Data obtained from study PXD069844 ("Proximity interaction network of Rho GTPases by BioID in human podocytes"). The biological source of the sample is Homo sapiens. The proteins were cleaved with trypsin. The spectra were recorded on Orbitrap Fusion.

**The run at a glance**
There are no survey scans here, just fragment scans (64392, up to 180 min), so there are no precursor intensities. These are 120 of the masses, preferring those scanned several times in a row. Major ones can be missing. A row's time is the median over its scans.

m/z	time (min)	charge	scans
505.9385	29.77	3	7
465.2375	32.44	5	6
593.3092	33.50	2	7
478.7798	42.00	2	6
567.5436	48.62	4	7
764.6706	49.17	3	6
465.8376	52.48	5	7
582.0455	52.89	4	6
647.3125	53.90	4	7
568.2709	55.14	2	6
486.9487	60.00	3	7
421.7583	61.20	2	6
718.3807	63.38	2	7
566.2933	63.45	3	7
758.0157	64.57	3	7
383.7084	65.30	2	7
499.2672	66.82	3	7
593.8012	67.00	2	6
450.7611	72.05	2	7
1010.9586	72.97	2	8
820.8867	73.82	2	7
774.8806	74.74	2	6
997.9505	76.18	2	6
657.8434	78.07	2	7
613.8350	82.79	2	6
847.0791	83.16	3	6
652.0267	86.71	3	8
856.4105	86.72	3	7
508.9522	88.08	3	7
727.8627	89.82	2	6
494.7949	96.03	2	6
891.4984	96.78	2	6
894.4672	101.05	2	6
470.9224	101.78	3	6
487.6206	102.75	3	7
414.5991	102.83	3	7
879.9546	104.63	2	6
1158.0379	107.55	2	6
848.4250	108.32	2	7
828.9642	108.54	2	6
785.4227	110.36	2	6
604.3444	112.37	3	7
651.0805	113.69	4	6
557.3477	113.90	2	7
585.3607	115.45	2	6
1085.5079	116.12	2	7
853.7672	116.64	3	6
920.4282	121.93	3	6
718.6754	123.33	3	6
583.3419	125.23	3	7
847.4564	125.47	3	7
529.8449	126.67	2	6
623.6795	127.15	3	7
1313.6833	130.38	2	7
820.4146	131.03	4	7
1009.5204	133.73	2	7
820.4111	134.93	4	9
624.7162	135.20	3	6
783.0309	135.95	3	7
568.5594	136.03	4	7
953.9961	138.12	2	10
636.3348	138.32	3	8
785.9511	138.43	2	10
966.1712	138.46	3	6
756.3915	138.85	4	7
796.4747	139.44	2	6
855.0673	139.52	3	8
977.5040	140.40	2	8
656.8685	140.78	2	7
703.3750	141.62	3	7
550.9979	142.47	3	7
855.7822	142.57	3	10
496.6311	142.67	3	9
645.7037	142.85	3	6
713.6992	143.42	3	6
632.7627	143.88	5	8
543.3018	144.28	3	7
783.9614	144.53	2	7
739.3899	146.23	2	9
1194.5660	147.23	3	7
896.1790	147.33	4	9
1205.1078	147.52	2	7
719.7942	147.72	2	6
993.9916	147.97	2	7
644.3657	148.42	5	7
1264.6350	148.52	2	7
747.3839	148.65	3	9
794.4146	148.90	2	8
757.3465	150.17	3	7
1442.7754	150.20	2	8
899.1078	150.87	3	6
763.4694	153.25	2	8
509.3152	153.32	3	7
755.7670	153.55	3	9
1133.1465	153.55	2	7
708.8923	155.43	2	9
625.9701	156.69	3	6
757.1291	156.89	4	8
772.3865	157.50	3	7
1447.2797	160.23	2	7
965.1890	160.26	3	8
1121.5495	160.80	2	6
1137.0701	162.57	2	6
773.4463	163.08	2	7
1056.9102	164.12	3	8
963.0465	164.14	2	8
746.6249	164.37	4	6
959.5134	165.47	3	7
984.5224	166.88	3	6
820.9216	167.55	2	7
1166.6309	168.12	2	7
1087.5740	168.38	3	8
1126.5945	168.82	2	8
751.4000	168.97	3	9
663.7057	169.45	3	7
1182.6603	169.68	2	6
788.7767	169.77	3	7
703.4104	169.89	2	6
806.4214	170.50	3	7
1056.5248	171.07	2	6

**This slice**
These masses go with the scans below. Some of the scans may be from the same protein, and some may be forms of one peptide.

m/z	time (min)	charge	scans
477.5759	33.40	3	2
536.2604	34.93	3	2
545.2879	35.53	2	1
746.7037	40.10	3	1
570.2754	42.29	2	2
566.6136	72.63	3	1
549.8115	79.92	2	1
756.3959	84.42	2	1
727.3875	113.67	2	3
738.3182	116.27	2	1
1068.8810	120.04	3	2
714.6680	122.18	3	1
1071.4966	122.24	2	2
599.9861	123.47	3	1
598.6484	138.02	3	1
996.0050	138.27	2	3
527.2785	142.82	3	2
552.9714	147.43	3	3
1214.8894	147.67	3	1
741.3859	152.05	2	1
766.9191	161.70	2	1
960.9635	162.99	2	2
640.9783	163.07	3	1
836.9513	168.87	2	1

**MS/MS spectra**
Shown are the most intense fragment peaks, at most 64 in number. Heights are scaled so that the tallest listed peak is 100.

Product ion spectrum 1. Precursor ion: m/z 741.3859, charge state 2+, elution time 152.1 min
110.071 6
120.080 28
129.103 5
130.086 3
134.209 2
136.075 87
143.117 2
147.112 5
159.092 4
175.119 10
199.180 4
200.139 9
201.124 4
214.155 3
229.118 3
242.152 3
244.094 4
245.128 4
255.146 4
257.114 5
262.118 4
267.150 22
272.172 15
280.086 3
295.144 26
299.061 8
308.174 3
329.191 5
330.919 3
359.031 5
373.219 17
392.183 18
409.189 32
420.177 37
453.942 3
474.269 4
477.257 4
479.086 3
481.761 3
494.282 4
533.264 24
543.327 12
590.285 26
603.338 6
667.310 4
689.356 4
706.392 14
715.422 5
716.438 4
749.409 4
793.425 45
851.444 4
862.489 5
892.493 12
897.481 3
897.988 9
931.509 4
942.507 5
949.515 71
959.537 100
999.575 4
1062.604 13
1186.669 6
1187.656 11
Best candidate: (+27.99)-LDYLGVSYGLTPR
Estimated confidence: very likely
Fragment annotation: 136.075 = immonium Y, 175.119 = y1, 229.118 = a2, 255.146 = y2-NH3, 257.114 = b2, 272.172 = y2, 373.219 = y3, 392.183 = a3, 420.177 = b3, 533.264 = b4, 543.327 = y5, 590.285 = b5, 689.356 = b6, 706.392 = y6, 793.425 = y7, 892.493 = y8, 931.509 = y9-H2O, 949.515 = y9, 1062.604 = y10

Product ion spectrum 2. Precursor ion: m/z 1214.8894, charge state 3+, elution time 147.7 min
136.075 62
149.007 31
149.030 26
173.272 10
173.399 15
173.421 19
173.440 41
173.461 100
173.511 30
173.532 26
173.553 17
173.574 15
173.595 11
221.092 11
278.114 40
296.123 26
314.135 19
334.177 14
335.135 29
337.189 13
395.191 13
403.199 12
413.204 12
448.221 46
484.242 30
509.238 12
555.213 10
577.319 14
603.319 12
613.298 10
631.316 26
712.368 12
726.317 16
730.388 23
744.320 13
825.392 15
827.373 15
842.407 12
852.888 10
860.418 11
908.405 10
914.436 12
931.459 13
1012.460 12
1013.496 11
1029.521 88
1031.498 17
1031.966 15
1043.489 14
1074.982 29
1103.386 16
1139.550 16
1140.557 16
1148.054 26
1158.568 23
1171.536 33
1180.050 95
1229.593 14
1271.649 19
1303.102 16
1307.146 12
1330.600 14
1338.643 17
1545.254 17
Best candidate: no peptide assigned

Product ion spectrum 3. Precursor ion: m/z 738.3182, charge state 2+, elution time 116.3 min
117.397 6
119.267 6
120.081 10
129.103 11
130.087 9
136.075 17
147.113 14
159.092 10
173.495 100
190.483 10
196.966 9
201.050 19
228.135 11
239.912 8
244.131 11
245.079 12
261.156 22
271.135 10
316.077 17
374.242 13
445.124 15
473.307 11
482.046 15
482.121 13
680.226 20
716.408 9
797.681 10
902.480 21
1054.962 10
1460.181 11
Best candidate: (+27.99)-GDDEEWNEVLNK
Estimated confidence: very likely
Fragment annotation: 129.103 = y1-H2O, 130.087 = y1-NH3, 147.113 = y1, 159.092 = immonium W, 201.050 = b2, 244.131 = y2-NH3, 261.156 = y2, 316.077 = b3, 374.242 = y3, 445.124 = b4, 473.307 = y4, 716.408 = y6, 902.480 = y7

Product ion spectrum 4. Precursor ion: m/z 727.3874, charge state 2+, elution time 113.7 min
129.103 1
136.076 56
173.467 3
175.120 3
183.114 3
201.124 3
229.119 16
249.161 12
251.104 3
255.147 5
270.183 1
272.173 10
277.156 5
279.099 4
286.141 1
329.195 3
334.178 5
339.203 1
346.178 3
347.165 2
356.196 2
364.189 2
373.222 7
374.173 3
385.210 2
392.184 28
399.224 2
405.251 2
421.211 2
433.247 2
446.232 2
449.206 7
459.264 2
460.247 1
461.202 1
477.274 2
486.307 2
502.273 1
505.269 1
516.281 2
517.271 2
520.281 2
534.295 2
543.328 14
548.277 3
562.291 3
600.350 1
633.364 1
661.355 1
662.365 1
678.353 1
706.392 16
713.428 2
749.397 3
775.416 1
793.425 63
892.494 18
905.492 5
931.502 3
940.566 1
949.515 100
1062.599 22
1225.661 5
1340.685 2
Compared with scan 1, this peptide measures about 28.00 Da lighter. Shared peaks include that scan's y2, y3, y5, y6, y7, y8, y9 and y10. Shifted by that mass: that scan's b2 to 229.119, b3 to 392.184, b4 to 505.269, b5 to 562.291, b6 to 661.355.
Best candidate: LDYLGVSYGLTPR
Estimated confidence: near certain
Fragment annotation: 136.076 = immonium Y, 175.120 = y1, 201.124 = a2, 229.119 = b2, 249.161 = YL-CO internal, 251.104 = SY internal, 255.147 = y2-NH3, 270.183 = LGV internal, 272.173 = y2, 277.156 = YL internal, 279.099 = DY internal, 334.178 = YLG internal, 356.196 = y3-NH3, 364.189 = a3, 373.222 = y3, 374.173 = b3-H2O, 392.184 = b3, 421.211 = SYGL internal, 433.247 = YLGV internal, 449.206 = DYLG internal, 477.274 = a4, 486.307 = y4, 505.269 = b4, 534.295 = a5, 543.328 = y5, 562.291 = b5, 633.364 = a6, 661.355 = b6, 706.392 = y6, 775.416 = y7-H2O, 793.425 = y7, 892.494 = y8, 931.502 = y9-H2O, 949.515 = y9, 1062.599 = y10, 1225.661 = y11, 1340.685 = y12

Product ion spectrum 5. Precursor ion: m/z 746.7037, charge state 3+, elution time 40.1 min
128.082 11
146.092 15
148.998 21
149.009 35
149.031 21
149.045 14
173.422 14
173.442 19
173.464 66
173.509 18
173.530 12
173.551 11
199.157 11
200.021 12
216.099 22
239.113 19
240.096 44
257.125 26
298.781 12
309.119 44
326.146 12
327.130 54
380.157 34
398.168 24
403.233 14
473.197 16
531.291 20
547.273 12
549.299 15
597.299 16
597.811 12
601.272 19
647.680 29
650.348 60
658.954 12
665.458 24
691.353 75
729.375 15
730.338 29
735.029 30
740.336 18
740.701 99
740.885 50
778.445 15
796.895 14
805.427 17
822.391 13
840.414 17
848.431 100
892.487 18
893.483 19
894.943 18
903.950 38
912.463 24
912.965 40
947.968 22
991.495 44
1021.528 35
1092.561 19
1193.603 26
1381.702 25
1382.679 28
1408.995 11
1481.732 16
Best candidate: QQSAQSQVSTTAENKTTTTAR
Estimated confidence: near certain
Fragment annotation: 216.099 = QS internal, 239.113 = b2-H2O, 240.096 = b2-NH3, 257.125 = b2, 326.146 = b3-H2O, 327.130 = b3-NH3, 398.168 = b4-NH3, 531.291 = y5-H2O, 549.299 = y5, 650.348 = y6, 691.353 = y13++, 740.336 = b7-H2O, 740.701 = precursor-H2O+++, 740.885 = y14++, 778.445 = y7, 848.431 = y16++, 892.487 = y8, 893.483 = y8 M+1, 903.950 = y17-NH3++, 912.463 = y17++, 912.965 = y17++ M+1, 947.968 = y18++, 991.495 = y19++, 1021.528 = y9, 1092.561 = y10, 1193.603 = y11, 1381.702 = y13

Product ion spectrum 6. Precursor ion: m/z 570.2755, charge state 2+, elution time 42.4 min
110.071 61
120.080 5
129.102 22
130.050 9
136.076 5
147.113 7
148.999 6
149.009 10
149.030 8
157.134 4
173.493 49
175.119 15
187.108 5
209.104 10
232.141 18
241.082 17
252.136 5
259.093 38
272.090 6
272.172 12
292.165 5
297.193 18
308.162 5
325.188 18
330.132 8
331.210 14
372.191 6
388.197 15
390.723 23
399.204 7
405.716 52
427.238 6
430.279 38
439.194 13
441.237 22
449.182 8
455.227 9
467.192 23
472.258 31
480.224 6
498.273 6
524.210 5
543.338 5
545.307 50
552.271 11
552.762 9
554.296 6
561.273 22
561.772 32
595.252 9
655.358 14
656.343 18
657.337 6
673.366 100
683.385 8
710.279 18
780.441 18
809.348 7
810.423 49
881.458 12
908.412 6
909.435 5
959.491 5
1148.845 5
Best candidate: (+27.99)-TEAHQDVVGR
Estimated confidence: very likely
Fragment annotation: 110.071 = immonium H, 130.050 = b1, 175.119 = y1, 209.104 = AH internal, 232.141 = y2, 241.082 = b2-H2O, 259.093 = b2, 330.132 = b3, 331.210 = y3, 405.716 = y7++, 430.279 = y4, 439.194 = a4, 441.237 = y8++, 449.182 = b4-H2O, 467.192 = b4, 480.224 = HQDV internal, 545.307 = y5, 561.273 = precursor-H2O++, 561.772 = precursor-NH3++, 595.252 = b5, 655.358 = y6-H2O, 656.343 = y6-NH3, 673.366 = y6, 710.279 = b6, 809.348 = b7, 810.423 = y7, 881.458 = y8, 908.412 = b8

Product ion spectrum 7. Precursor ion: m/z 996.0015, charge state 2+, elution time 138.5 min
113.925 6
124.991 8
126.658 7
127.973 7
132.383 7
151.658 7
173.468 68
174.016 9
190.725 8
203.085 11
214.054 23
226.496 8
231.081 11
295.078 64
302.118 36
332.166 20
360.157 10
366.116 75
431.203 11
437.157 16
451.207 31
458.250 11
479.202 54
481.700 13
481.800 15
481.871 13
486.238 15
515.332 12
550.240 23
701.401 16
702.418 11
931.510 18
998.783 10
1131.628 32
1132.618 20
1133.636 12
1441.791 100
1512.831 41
Best candidate: AFVC(+58.01)AFSKALQEEYKAK
Estimated confidence: toss-up
Other candidates: EVMDSLKQETQGLQKEK (long shot)
The fragments do not clearly separate these candidates.
Fragment annotation for the first candidate: 479.202 = b4, 550.240 = b5, 1441.791 = y12, 1512.831 = y13

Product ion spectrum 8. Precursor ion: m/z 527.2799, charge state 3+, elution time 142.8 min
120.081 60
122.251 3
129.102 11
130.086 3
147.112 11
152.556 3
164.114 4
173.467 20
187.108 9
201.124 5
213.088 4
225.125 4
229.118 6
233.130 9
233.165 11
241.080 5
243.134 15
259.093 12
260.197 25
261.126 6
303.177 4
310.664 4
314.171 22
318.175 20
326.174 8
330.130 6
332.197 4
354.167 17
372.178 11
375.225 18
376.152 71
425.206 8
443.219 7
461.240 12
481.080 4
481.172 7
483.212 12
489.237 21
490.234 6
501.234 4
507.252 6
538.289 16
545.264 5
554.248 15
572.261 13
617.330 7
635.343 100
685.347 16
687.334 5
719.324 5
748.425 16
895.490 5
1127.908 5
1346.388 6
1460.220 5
Best candidate: EELEALFLPYDLK
Estimated confidence: near certain
Fragment annotation: 120.081 = immonium F, 129.102 = y1-H2O, 130.086 = y1-NH3, 147.112 = y1, 201.124 = DL-CO internal, 225.125 = EL-H2O internal, 229.118 = DL internal, 233.130 = PY-CO internal, 241.080 = b2-H2O, 243.134 = EL internal, 259.093 = b2, 260.197 = y2, 261.126 = PY internal, 314.171 = LEA internal, 318.175 = y5++, 332.197 = ALF internal, 354.167 = b3-H2O, 372.178 = b3, 375.225 = y3, 376.152 = PYD internal, 461.240 = EALF internal, 483.212 = b4-H2O, 489.237 = LPYD internal, 538.289 = y4, 554.248 = b5-H2O, 572.261 = b5, 617.330 = y5-H2O, 635.343 = y5, 685.347 = b6, 748.425 = y6, 895.490 = y7

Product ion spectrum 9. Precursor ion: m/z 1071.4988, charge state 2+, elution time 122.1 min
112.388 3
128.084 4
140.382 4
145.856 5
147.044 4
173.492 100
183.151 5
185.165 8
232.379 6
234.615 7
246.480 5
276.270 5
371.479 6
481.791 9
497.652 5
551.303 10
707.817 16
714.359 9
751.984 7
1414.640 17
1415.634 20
Best candidate: IVSGC(+58.01)PLPEAC(+58.01)ELYYVNR
Estimated confidence: toss-up
Fragment annotation: 185.165 = a2, 551.303 = y4, 707.817 = y11++, 714.359 = y5, 1414.640 = y11, 1415.634 = y11 M+1

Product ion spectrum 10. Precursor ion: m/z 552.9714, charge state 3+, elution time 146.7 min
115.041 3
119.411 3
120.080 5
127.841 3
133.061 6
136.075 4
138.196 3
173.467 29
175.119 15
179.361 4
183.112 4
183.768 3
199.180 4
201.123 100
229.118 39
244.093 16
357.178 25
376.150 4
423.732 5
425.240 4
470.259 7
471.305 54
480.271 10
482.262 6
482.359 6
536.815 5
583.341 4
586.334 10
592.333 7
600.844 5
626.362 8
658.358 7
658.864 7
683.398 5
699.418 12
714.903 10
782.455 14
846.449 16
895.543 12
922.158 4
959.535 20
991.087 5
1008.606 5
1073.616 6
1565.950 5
Best candidate: DLLDQILM(+15.99)LDPAKR
Estimated confidence: near certain
Fragment annotation: 175.119 = y1, 201.123 = a2, 229.118 = b2, 244.093 = DQ internal, 357.178 = LDQ internal, 423.732 = y7++, 470.259 = LLDQ internal, 471.305 = y4, 480.271 = y8++, 536.815 = y9++, 586.334 = y5, 592.333 = y10-NH3++, 600.844 = y10++, 626.362 = y11-CH4SO++, 658.358 = y11++, 658.864 = y11++ M+1, 699.418 = y6, 714.903 = y12++, 782.455 = y7-CH4SO, 846.449 = y7, 895.543 = y8-CH4SO, 959.535 = y8

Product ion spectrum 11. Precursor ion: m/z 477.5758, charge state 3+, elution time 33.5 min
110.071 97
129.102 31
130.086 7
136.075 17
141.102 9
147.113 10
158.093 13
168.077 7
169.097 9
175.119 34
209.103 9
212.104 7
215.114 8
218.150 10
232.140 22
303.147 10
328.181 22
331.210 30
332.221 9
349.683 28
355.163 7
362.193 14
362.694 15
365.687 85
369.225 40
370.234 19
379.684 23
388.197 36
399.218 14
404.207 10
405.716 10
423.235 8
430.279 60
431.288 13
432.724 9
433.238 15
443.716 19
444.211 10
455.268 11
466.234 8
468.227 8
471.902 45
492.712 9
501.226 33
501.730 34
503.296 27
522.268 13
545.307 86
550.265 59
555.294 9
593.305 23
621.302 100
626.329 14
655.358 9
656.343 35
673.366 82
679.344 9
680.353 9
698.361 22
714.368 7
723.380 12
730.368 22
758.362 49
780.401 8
Relative to scan 6, the neutral mass is about 291.17 Da heavier. Recurring here: that scan's y1, y2, y3, y4, y5, y6 and y7++. Moved by the same mass: that scan's b2 to 550.265 (b4 here), b3 to 621.302 (b5 here), b4 to 758.362 (b6 here).
Best candidate: YRTEAHQDVVGR
Estimated confidence: near certain
Fragment annotation: 110.071 = immonium H, 136.075 = immonium Y, 158.093 = y1-NH3, 175.119 = y1, 209.103 = AH internal, 215.114 = y2-NH3, 232.140 = y2, 303.147 = b2-NH3, 328.181 = y6-H2O++, 331.210 = y3, 379.684 = b6++, 405.716 = y7++, 430.279 = y4, 432.724 = y8-NH3++, 443.716 = b7++, 471.902 = precursor-NH3+++, 492.712 = b8-NH3++, 501.226 = b8++, 501.730 = b8++ M+1, 522.268 = a4, 545.307 = y5, 550.265 = b4, 593.305 = a5, 621.302 = b5, 655.358 = y6-H2O, 656.343 = y6-NH3, 673.366 = y6, 730.368 = a6, 758.362 = b6
Probably co-isolated: ASAPAADPPR, charge 2, m/z 476.75; its peaks: 369.225 = y3, 555.294 = y5, 626.329 = y6, 723.380 = y7

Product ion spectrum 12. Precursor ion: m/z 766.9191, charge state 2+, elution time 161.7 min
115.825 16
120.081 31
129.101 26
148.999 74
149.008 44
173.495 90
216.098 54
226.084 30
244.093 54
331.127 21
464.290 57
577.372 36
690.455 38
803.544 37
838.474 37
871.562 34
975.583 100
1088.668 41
Best candidate: NESNLGDLLLGFLK
Estimated confidence: near certain
Fragment annotation: 120.081 = immonium F, 129.101 = y1-H2O, 216.098 = a2, 226.084 = b2-H2O, 244.093 = b2, 331.127 = b3, 464.290 = y4, 577.372 = y5, 690.455 = y6, 803.544 = y7, 975.583 = y9, 1088.668 = y10

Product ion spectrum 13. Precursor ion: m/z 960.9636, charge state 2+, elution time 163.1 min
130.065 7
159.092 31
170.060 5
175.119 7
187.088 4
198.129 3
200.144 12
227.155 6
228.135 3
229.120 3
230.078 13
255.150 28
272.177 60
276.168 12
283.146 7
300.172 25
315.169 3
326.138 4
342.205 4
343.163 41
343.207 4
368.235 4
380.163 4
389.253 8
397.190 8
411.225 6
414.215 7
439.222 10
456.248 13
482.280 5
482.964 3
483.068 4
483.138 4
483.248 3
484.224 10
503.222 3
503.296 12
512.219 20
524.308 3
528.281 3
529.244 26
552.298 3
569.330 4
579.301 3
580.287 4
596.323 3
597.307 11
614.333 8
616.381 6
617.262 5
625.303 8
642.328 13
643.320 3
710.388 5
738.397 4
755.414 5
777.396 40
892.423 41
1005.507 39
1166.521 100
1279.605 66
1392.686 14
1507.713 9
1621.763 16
Best candidate: WLNDLLC(+58.01)LDC(+58.01)LNITR
Estimated confidence: near certain
Fragment annotation: 159.092 = immonium W, 175.119 = y1, 228.135 = LN internal, 229.120 = DL internal, 230.078 = ND internal, 272.177 = a2, 276.168 = y2, 300.172 = b2, 342.205 = DLL internal, 343.163 = LND internal, 389.253 = y3, 397.190 = b3-NH3, 414.215 = b3, 456.248 = LNDL internal, 503.222 = DLLC(+58.01) internal, 503.296 = y4, 512.219 = b4-NH3, 529.244 = b4, 614.333 = a5, 616.381 = y5, 625.303 = b5-NH3, 642.328 = b5, 755.414 = b6, 777.396 = y6, 892.423 = y7, 1005.507 = y8, 1166.521 = y9, 1279.605 = y10, 1392.686 = y11, 1507.713 = y12, 1621.763 = y13

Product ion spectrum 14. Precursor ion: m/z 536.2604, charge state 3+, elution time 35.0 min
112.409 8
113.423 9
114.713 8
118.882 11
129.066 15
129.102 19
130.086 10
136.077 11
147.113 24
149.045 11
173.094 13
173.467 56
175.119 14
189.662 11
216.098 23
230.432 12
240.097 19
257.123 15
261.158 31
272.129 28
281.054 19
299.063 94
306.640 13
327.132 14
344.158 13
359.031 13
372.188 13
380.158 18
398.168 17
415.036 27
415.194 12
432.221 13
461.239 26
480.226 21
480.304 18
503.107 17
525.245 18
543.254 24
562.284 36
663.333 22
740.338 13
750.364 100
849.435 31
Against scan 5, the neutral mass is about 631.33 Da lighter. The peaks in common include that scan's b2. Moved by the same mass: that scan's y7 to 147.113 (y1 here), y8 to 261.158 (y2 here), y10 to 461.239 (y4 here), y11 to 562.284 (y5 here), y13 to 750.364 (y7 here).
Best candidate: QQSAQSQVSTTAENK
Estimated confidence: near certain
Fragment annotation: 129.102 = y1-H2O, 130.086 = y1-NH3, 147.113 = y1, 173.094 = TA internal, 216.098 = QS internal, 240.097 = b2-NH3, 257.123 = b2, 261.158 = y2, 327.132 = b3-NH3, 344.158 = b3, 372.188 = y3-H2O, 398.168 = b4-NH3, 415.194 = b4, 461.239 = y4, 525.245 = b5-H2O, 543.254 = b5, 562.284 = y5, 663.333 = y6, 740.338 = b7-H2O, 750.364 = y7, 849.435 = y8

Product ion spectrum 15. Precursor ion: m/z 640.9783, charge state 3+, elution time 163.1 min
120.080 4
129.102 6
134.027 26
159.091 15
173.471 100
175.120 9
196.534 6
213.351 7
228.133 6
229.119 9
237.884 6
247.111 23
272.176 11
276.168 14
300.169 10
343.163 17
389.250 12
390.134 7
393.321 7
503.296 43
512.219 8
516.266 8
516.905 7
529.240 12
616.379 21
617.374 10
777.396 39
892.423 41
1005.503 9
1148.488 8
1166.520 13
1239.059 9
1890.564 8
The same neutral mass as scan 13, at another charge and at about the same time. Shared peaks include scan 13's y2, y3, y4, y5, y6, y7, y8 and y9.
Best candidate: WLNDLLC(+58.01)LDC(+58.01)LNITR
Estimated confidence: near certain
Fragment annotation: 159.091 = immonium W, 175.120 = y1, 228.133 = LN internal, 229.119 = DL internal, 272.176 = a2, 276.168 = y2, 300.169 = b2, 343.163 = LND internal, 389.250 = y3, 390.134 = C(+58.01)LD internal, 503.296 = y4, 512.219 = b4-NH3, 529.240 = b4, 616.379 = y5, 777.396 = y6, 892.423 = y7, 1005.503 = y8, 1166.520 = y9

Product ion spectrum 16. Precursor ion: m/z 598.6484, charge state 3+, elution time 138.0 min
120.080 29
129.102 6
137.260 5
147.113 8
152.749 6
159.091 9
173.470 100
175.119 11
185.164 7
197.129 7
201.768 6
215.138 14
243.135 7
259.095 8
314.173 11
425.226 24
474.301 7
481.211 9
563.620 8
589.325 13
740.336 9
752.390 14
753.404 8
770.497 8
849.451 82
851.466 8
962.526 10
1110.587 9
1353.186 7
Compared with scan 8, the neutral mass is about 214.11 Da heavier. Shared peaks include scan 8's b2. Moved by the same mass, divided by the ion's charge: that scan's y2 to 474.301 (y3 here), y3 to 589.325 (y4 here), y4 to 752.390 (y5 here), y5 to 849.451 (y6 here), y5++ to 425.226 (y6++ here).
Best candidate: EELEALFLPYDLK(+58.01)R
Estimated confidence: likely
Fragment annotation: 120.080 = immonium F, 175.119 = y1, 215.138 = EL-CO internal, 243.135 = EL internal, 259.095 = b2, 314.173 = LEA internal, 425.226 = y6++, 474.301 = y3, 589.325 = y4, 752.390 = y5, 849.451 = y6, 962.526 = y7

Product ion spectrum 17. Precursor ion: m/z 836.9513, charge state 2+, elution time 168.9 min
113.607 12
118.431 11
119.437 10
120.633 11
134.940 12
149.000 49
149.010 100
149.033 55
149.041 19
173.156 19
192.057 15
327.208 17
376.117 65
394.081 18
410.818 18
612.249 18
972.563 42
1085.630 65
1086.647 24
Best candidate: C(+58.01)VDLVIQELINTVR
Estimated confidence: toss-up
Fragment annotation: 376.117 = b3, 972.563 = y8, 1085.630 = y9

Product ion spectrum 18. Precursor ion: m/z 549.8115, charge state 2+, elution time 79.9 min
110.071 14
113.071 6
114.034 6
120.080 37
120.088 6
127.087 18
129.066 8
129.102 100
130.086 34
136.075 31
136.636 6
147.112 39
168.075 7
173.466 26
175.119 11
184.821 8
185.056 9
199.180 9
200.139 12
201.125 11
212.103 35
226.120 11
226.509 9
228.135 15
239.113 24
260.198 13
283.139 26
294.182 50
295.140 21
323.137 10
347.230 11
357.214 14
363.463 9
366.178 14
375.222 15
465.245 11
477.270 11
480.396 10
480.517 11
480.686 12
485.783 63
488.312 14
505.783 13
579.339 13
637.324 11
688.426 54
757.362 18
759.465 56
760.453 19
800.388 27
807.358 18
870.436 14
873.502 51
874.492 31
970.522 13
Best candidate: AGPNASIIS(+27.99)LK
Estimated confidence: very likely
Fragment annotation: 129.066 = b2, 129.102 = y1-H2O, 130.086 = y1-NH3, 147.112 = y1, 226.120 = b3, 260.198 = y2, 283.139 = PNA internal, 323.137 = b4-NH3, 357.214 = y3-H2O, 375.222 = y3, 477.270 = y9-NH3++, 485.783 = y9++, 488.312 = y4, 505.783 = y10-NH3++, 688.426 = y6, 759.465 = y7, 873.502 = y8

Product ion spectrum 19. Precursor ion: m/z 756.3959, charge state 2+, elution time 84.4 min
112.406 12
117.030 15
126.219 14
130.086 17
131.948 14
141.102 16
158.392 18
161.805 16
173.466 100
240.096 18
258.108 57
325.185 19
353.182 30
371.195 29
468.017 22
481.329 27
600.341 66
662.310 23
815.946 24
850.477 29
Best candidate: (+27.99)-QTIQYIHPADAVK
Estimated confidence: toss-up
Fragment annotation: 130.086 = y1-NH3, 240.096 = b2-H2O, 258.108 = b2, 353.182 = b3-H2O, 371.195 = b3, 600.341 = y6, 662.310 = b5, 850.477 = y8

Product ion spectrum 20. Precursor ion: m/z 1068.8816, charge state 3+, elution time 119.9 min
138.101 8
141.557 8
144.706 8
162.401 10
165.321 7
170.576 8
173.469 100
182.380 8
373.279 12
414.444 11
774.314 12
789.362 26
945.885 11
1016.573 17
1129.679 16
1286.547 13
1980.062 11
Best candidate: DSNM(+15.99)GPRPPGSPPEAALSAQVLSNSNQLLLK
Estimated confidence: toss-up
Fragment annotation: 373.279 = y3, 774.314 = b7, 789.362 = b16++, 1016.573 = y9, 1129.679 = y10

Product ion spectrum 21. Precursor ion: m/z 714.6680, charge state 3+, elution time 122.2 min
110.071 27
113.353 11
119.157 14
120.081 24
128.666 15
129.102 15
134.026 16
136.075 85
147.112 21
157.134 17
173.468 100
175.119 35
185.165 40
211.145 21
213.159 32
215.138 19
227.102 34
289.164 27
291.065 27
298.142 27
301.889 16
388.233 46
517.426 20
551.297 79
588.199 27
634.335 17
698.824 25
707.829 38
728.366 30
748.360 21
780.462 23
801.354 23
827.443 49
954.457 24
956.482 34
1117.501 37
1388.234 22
Best candidate: IVSGC(+58.01)PLPEAC(+58.01)ELYYVNR
Estimated confidence: near certain
Fragment annotation: 136.075 = immonium Y, 175.119 = y1, 185.165 = a2, 211.145 = PL internal, 213.159 = b2, 227.102 = PE internal, 289.164 = y2, 291.065 = C(+58.01)E internal, 298.142 = PEA internal, 388.233 = y3, 551.297 = y4, 588.199 = PEAC(+58.01)E internal, 698.824 = y11-H2O++, 707.829 = y11++, 728.366 = b7, 827.443 = y6, 954.457 = b9, 956.482 = y7, 1117.501 = y8

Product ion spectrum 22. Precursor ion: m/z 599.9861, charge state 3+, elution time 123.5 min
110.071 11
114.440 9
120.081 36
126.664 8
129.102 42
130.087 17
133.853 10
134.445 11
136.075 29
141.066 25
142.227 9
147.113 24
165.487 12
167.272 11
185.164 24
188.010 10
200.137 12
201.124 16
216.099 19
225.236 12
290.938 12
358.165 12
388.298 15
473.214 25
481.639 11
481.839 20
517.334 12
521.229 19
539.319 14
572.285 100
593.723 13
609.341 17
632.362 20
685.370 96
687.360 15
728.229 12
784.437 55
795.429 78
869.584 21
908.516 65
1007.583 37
Best candidate: unassigned

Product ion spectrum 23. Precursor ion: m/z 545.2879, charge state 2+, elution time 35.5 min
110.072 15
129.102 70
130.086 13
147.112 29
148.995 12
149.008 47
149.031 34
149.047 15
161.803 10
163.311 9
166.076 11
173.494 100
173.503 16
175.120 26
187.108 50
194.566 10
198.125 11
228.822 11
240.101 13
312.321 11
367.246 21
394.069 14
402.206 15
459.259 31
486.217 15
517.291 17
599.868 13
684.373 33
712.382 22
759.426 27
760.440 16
Best candidate: no confident match

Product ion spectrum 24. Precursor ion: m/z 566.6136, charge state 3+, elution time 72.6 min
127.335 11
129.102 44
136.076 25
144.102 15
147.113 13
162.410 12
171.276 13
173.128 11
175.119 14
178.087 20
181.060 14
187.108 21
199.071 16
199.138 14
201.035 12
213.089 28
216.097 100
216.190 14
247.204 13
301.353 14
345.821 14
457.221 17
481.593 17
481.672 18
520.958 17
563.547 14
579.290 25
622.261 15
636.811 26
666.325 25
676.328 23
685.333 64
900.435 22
Best candidate: SQLPDLSGPHSYSPGR
Estimated confidence: very likely
Fragment annotation: 136.076 = immonium Y, 175.119 = y1, 199.071 = b2-NH3, 213.089 = PD internal, 216.097 = b2, 457.221 = y13+++, 579.290 = y5, 636.811 = y12++, 666.325 = y6, 676.328 = b13-H2O++, 685.333 = b13++, 900.435 = y8

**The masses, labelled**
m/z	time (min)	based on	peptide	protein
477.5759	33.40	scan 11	YRTEAHQDVVGR	NAT10
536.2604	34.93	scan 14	QQSAQSQVSTTAENK	NAT10
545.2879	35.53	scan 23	unlabelled	-
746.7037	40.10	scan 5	QQSAQSQVSTTAENKTTTTAR	NAT10
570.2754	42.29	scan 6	(+27.99)-TEAHQDVVGR	NAT10
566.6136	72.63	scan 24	SQLPDLSGPHSYSPGR	ANKLE2
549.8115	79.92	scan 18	AGPNASIIS(+27.99)LK	NAT10
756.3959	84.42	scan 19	(+27.99)-QTIQYIHPADAVK (only a guess)	NAT10, if the peptide is right
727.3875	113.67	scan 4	LDYLGVSYGLTPR	NAT10
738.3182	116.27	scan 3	(+27.99)-GDDEEWNEVLNK	NAT10
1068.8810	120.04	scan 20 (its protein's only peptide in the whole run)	DSNM(+15.99)GPRPPGSPPEAALSAQVLSNSNQLLLK (uncertain)	KIRREL1, if the peptide is right (rests on one peptide)
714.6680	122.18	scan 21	IVSGC(+58.01)PLPEAC(+58.01)ELYYVNR	NAT10
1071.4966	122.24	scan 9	IVSGC(+58.01)PLPEAC(+58.01)ELYYVNR (uncertain)	NAT10, if the peptide is right
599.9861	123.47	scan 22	unlabelled	-
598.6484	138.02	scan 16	EELEALFLPYDLK(+58.01)R (uncertain)	NAT10, if the peptide is right
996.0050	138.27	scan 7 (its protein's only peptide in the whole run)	AFVC(+58.01)AFSKALQEEYKAK (uncertain)	HSD17B3, if the peptide is right (rests on one peptide)
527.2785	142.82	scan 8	EELEALFLPYDLK	NAT10
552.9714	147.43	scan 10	DLLDQILM(+15.99)LDPAKR	PRP4K
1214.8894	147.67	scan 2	unlabelled	-
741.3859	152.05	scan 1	(+27.99)-LDYLGVSYGLTPR	NAT10
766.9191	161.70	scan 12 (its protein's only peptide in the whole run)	NESNLGDLLLGFLK	TENT2 (rests on one peptide)
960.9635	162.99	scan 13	WLNDLLC(+58.01)LDC(+58.01)LNITR	NAT10
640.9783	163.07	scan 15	WLNDLLC(+58.01)LDC(+58.01)LNITR	NAT10
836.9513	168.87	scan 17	C(+58.01)VDLVIQELINTVR (uncertain)	DNM2, if the peptide is right

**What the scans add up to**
- Scans 1, 3, 4, 5, 6, 8, 11, 13, 14, 15, 18 and 21: 10 peptides of RNA cytidine acetyltransferase (NAT10, Q9H0A0). These scans cover residues 171-182, 433-453, 480-512, 706-718, 811-823 and 967-989 of its 1025 residues. Scans 9, 16 and 19 may belong here too.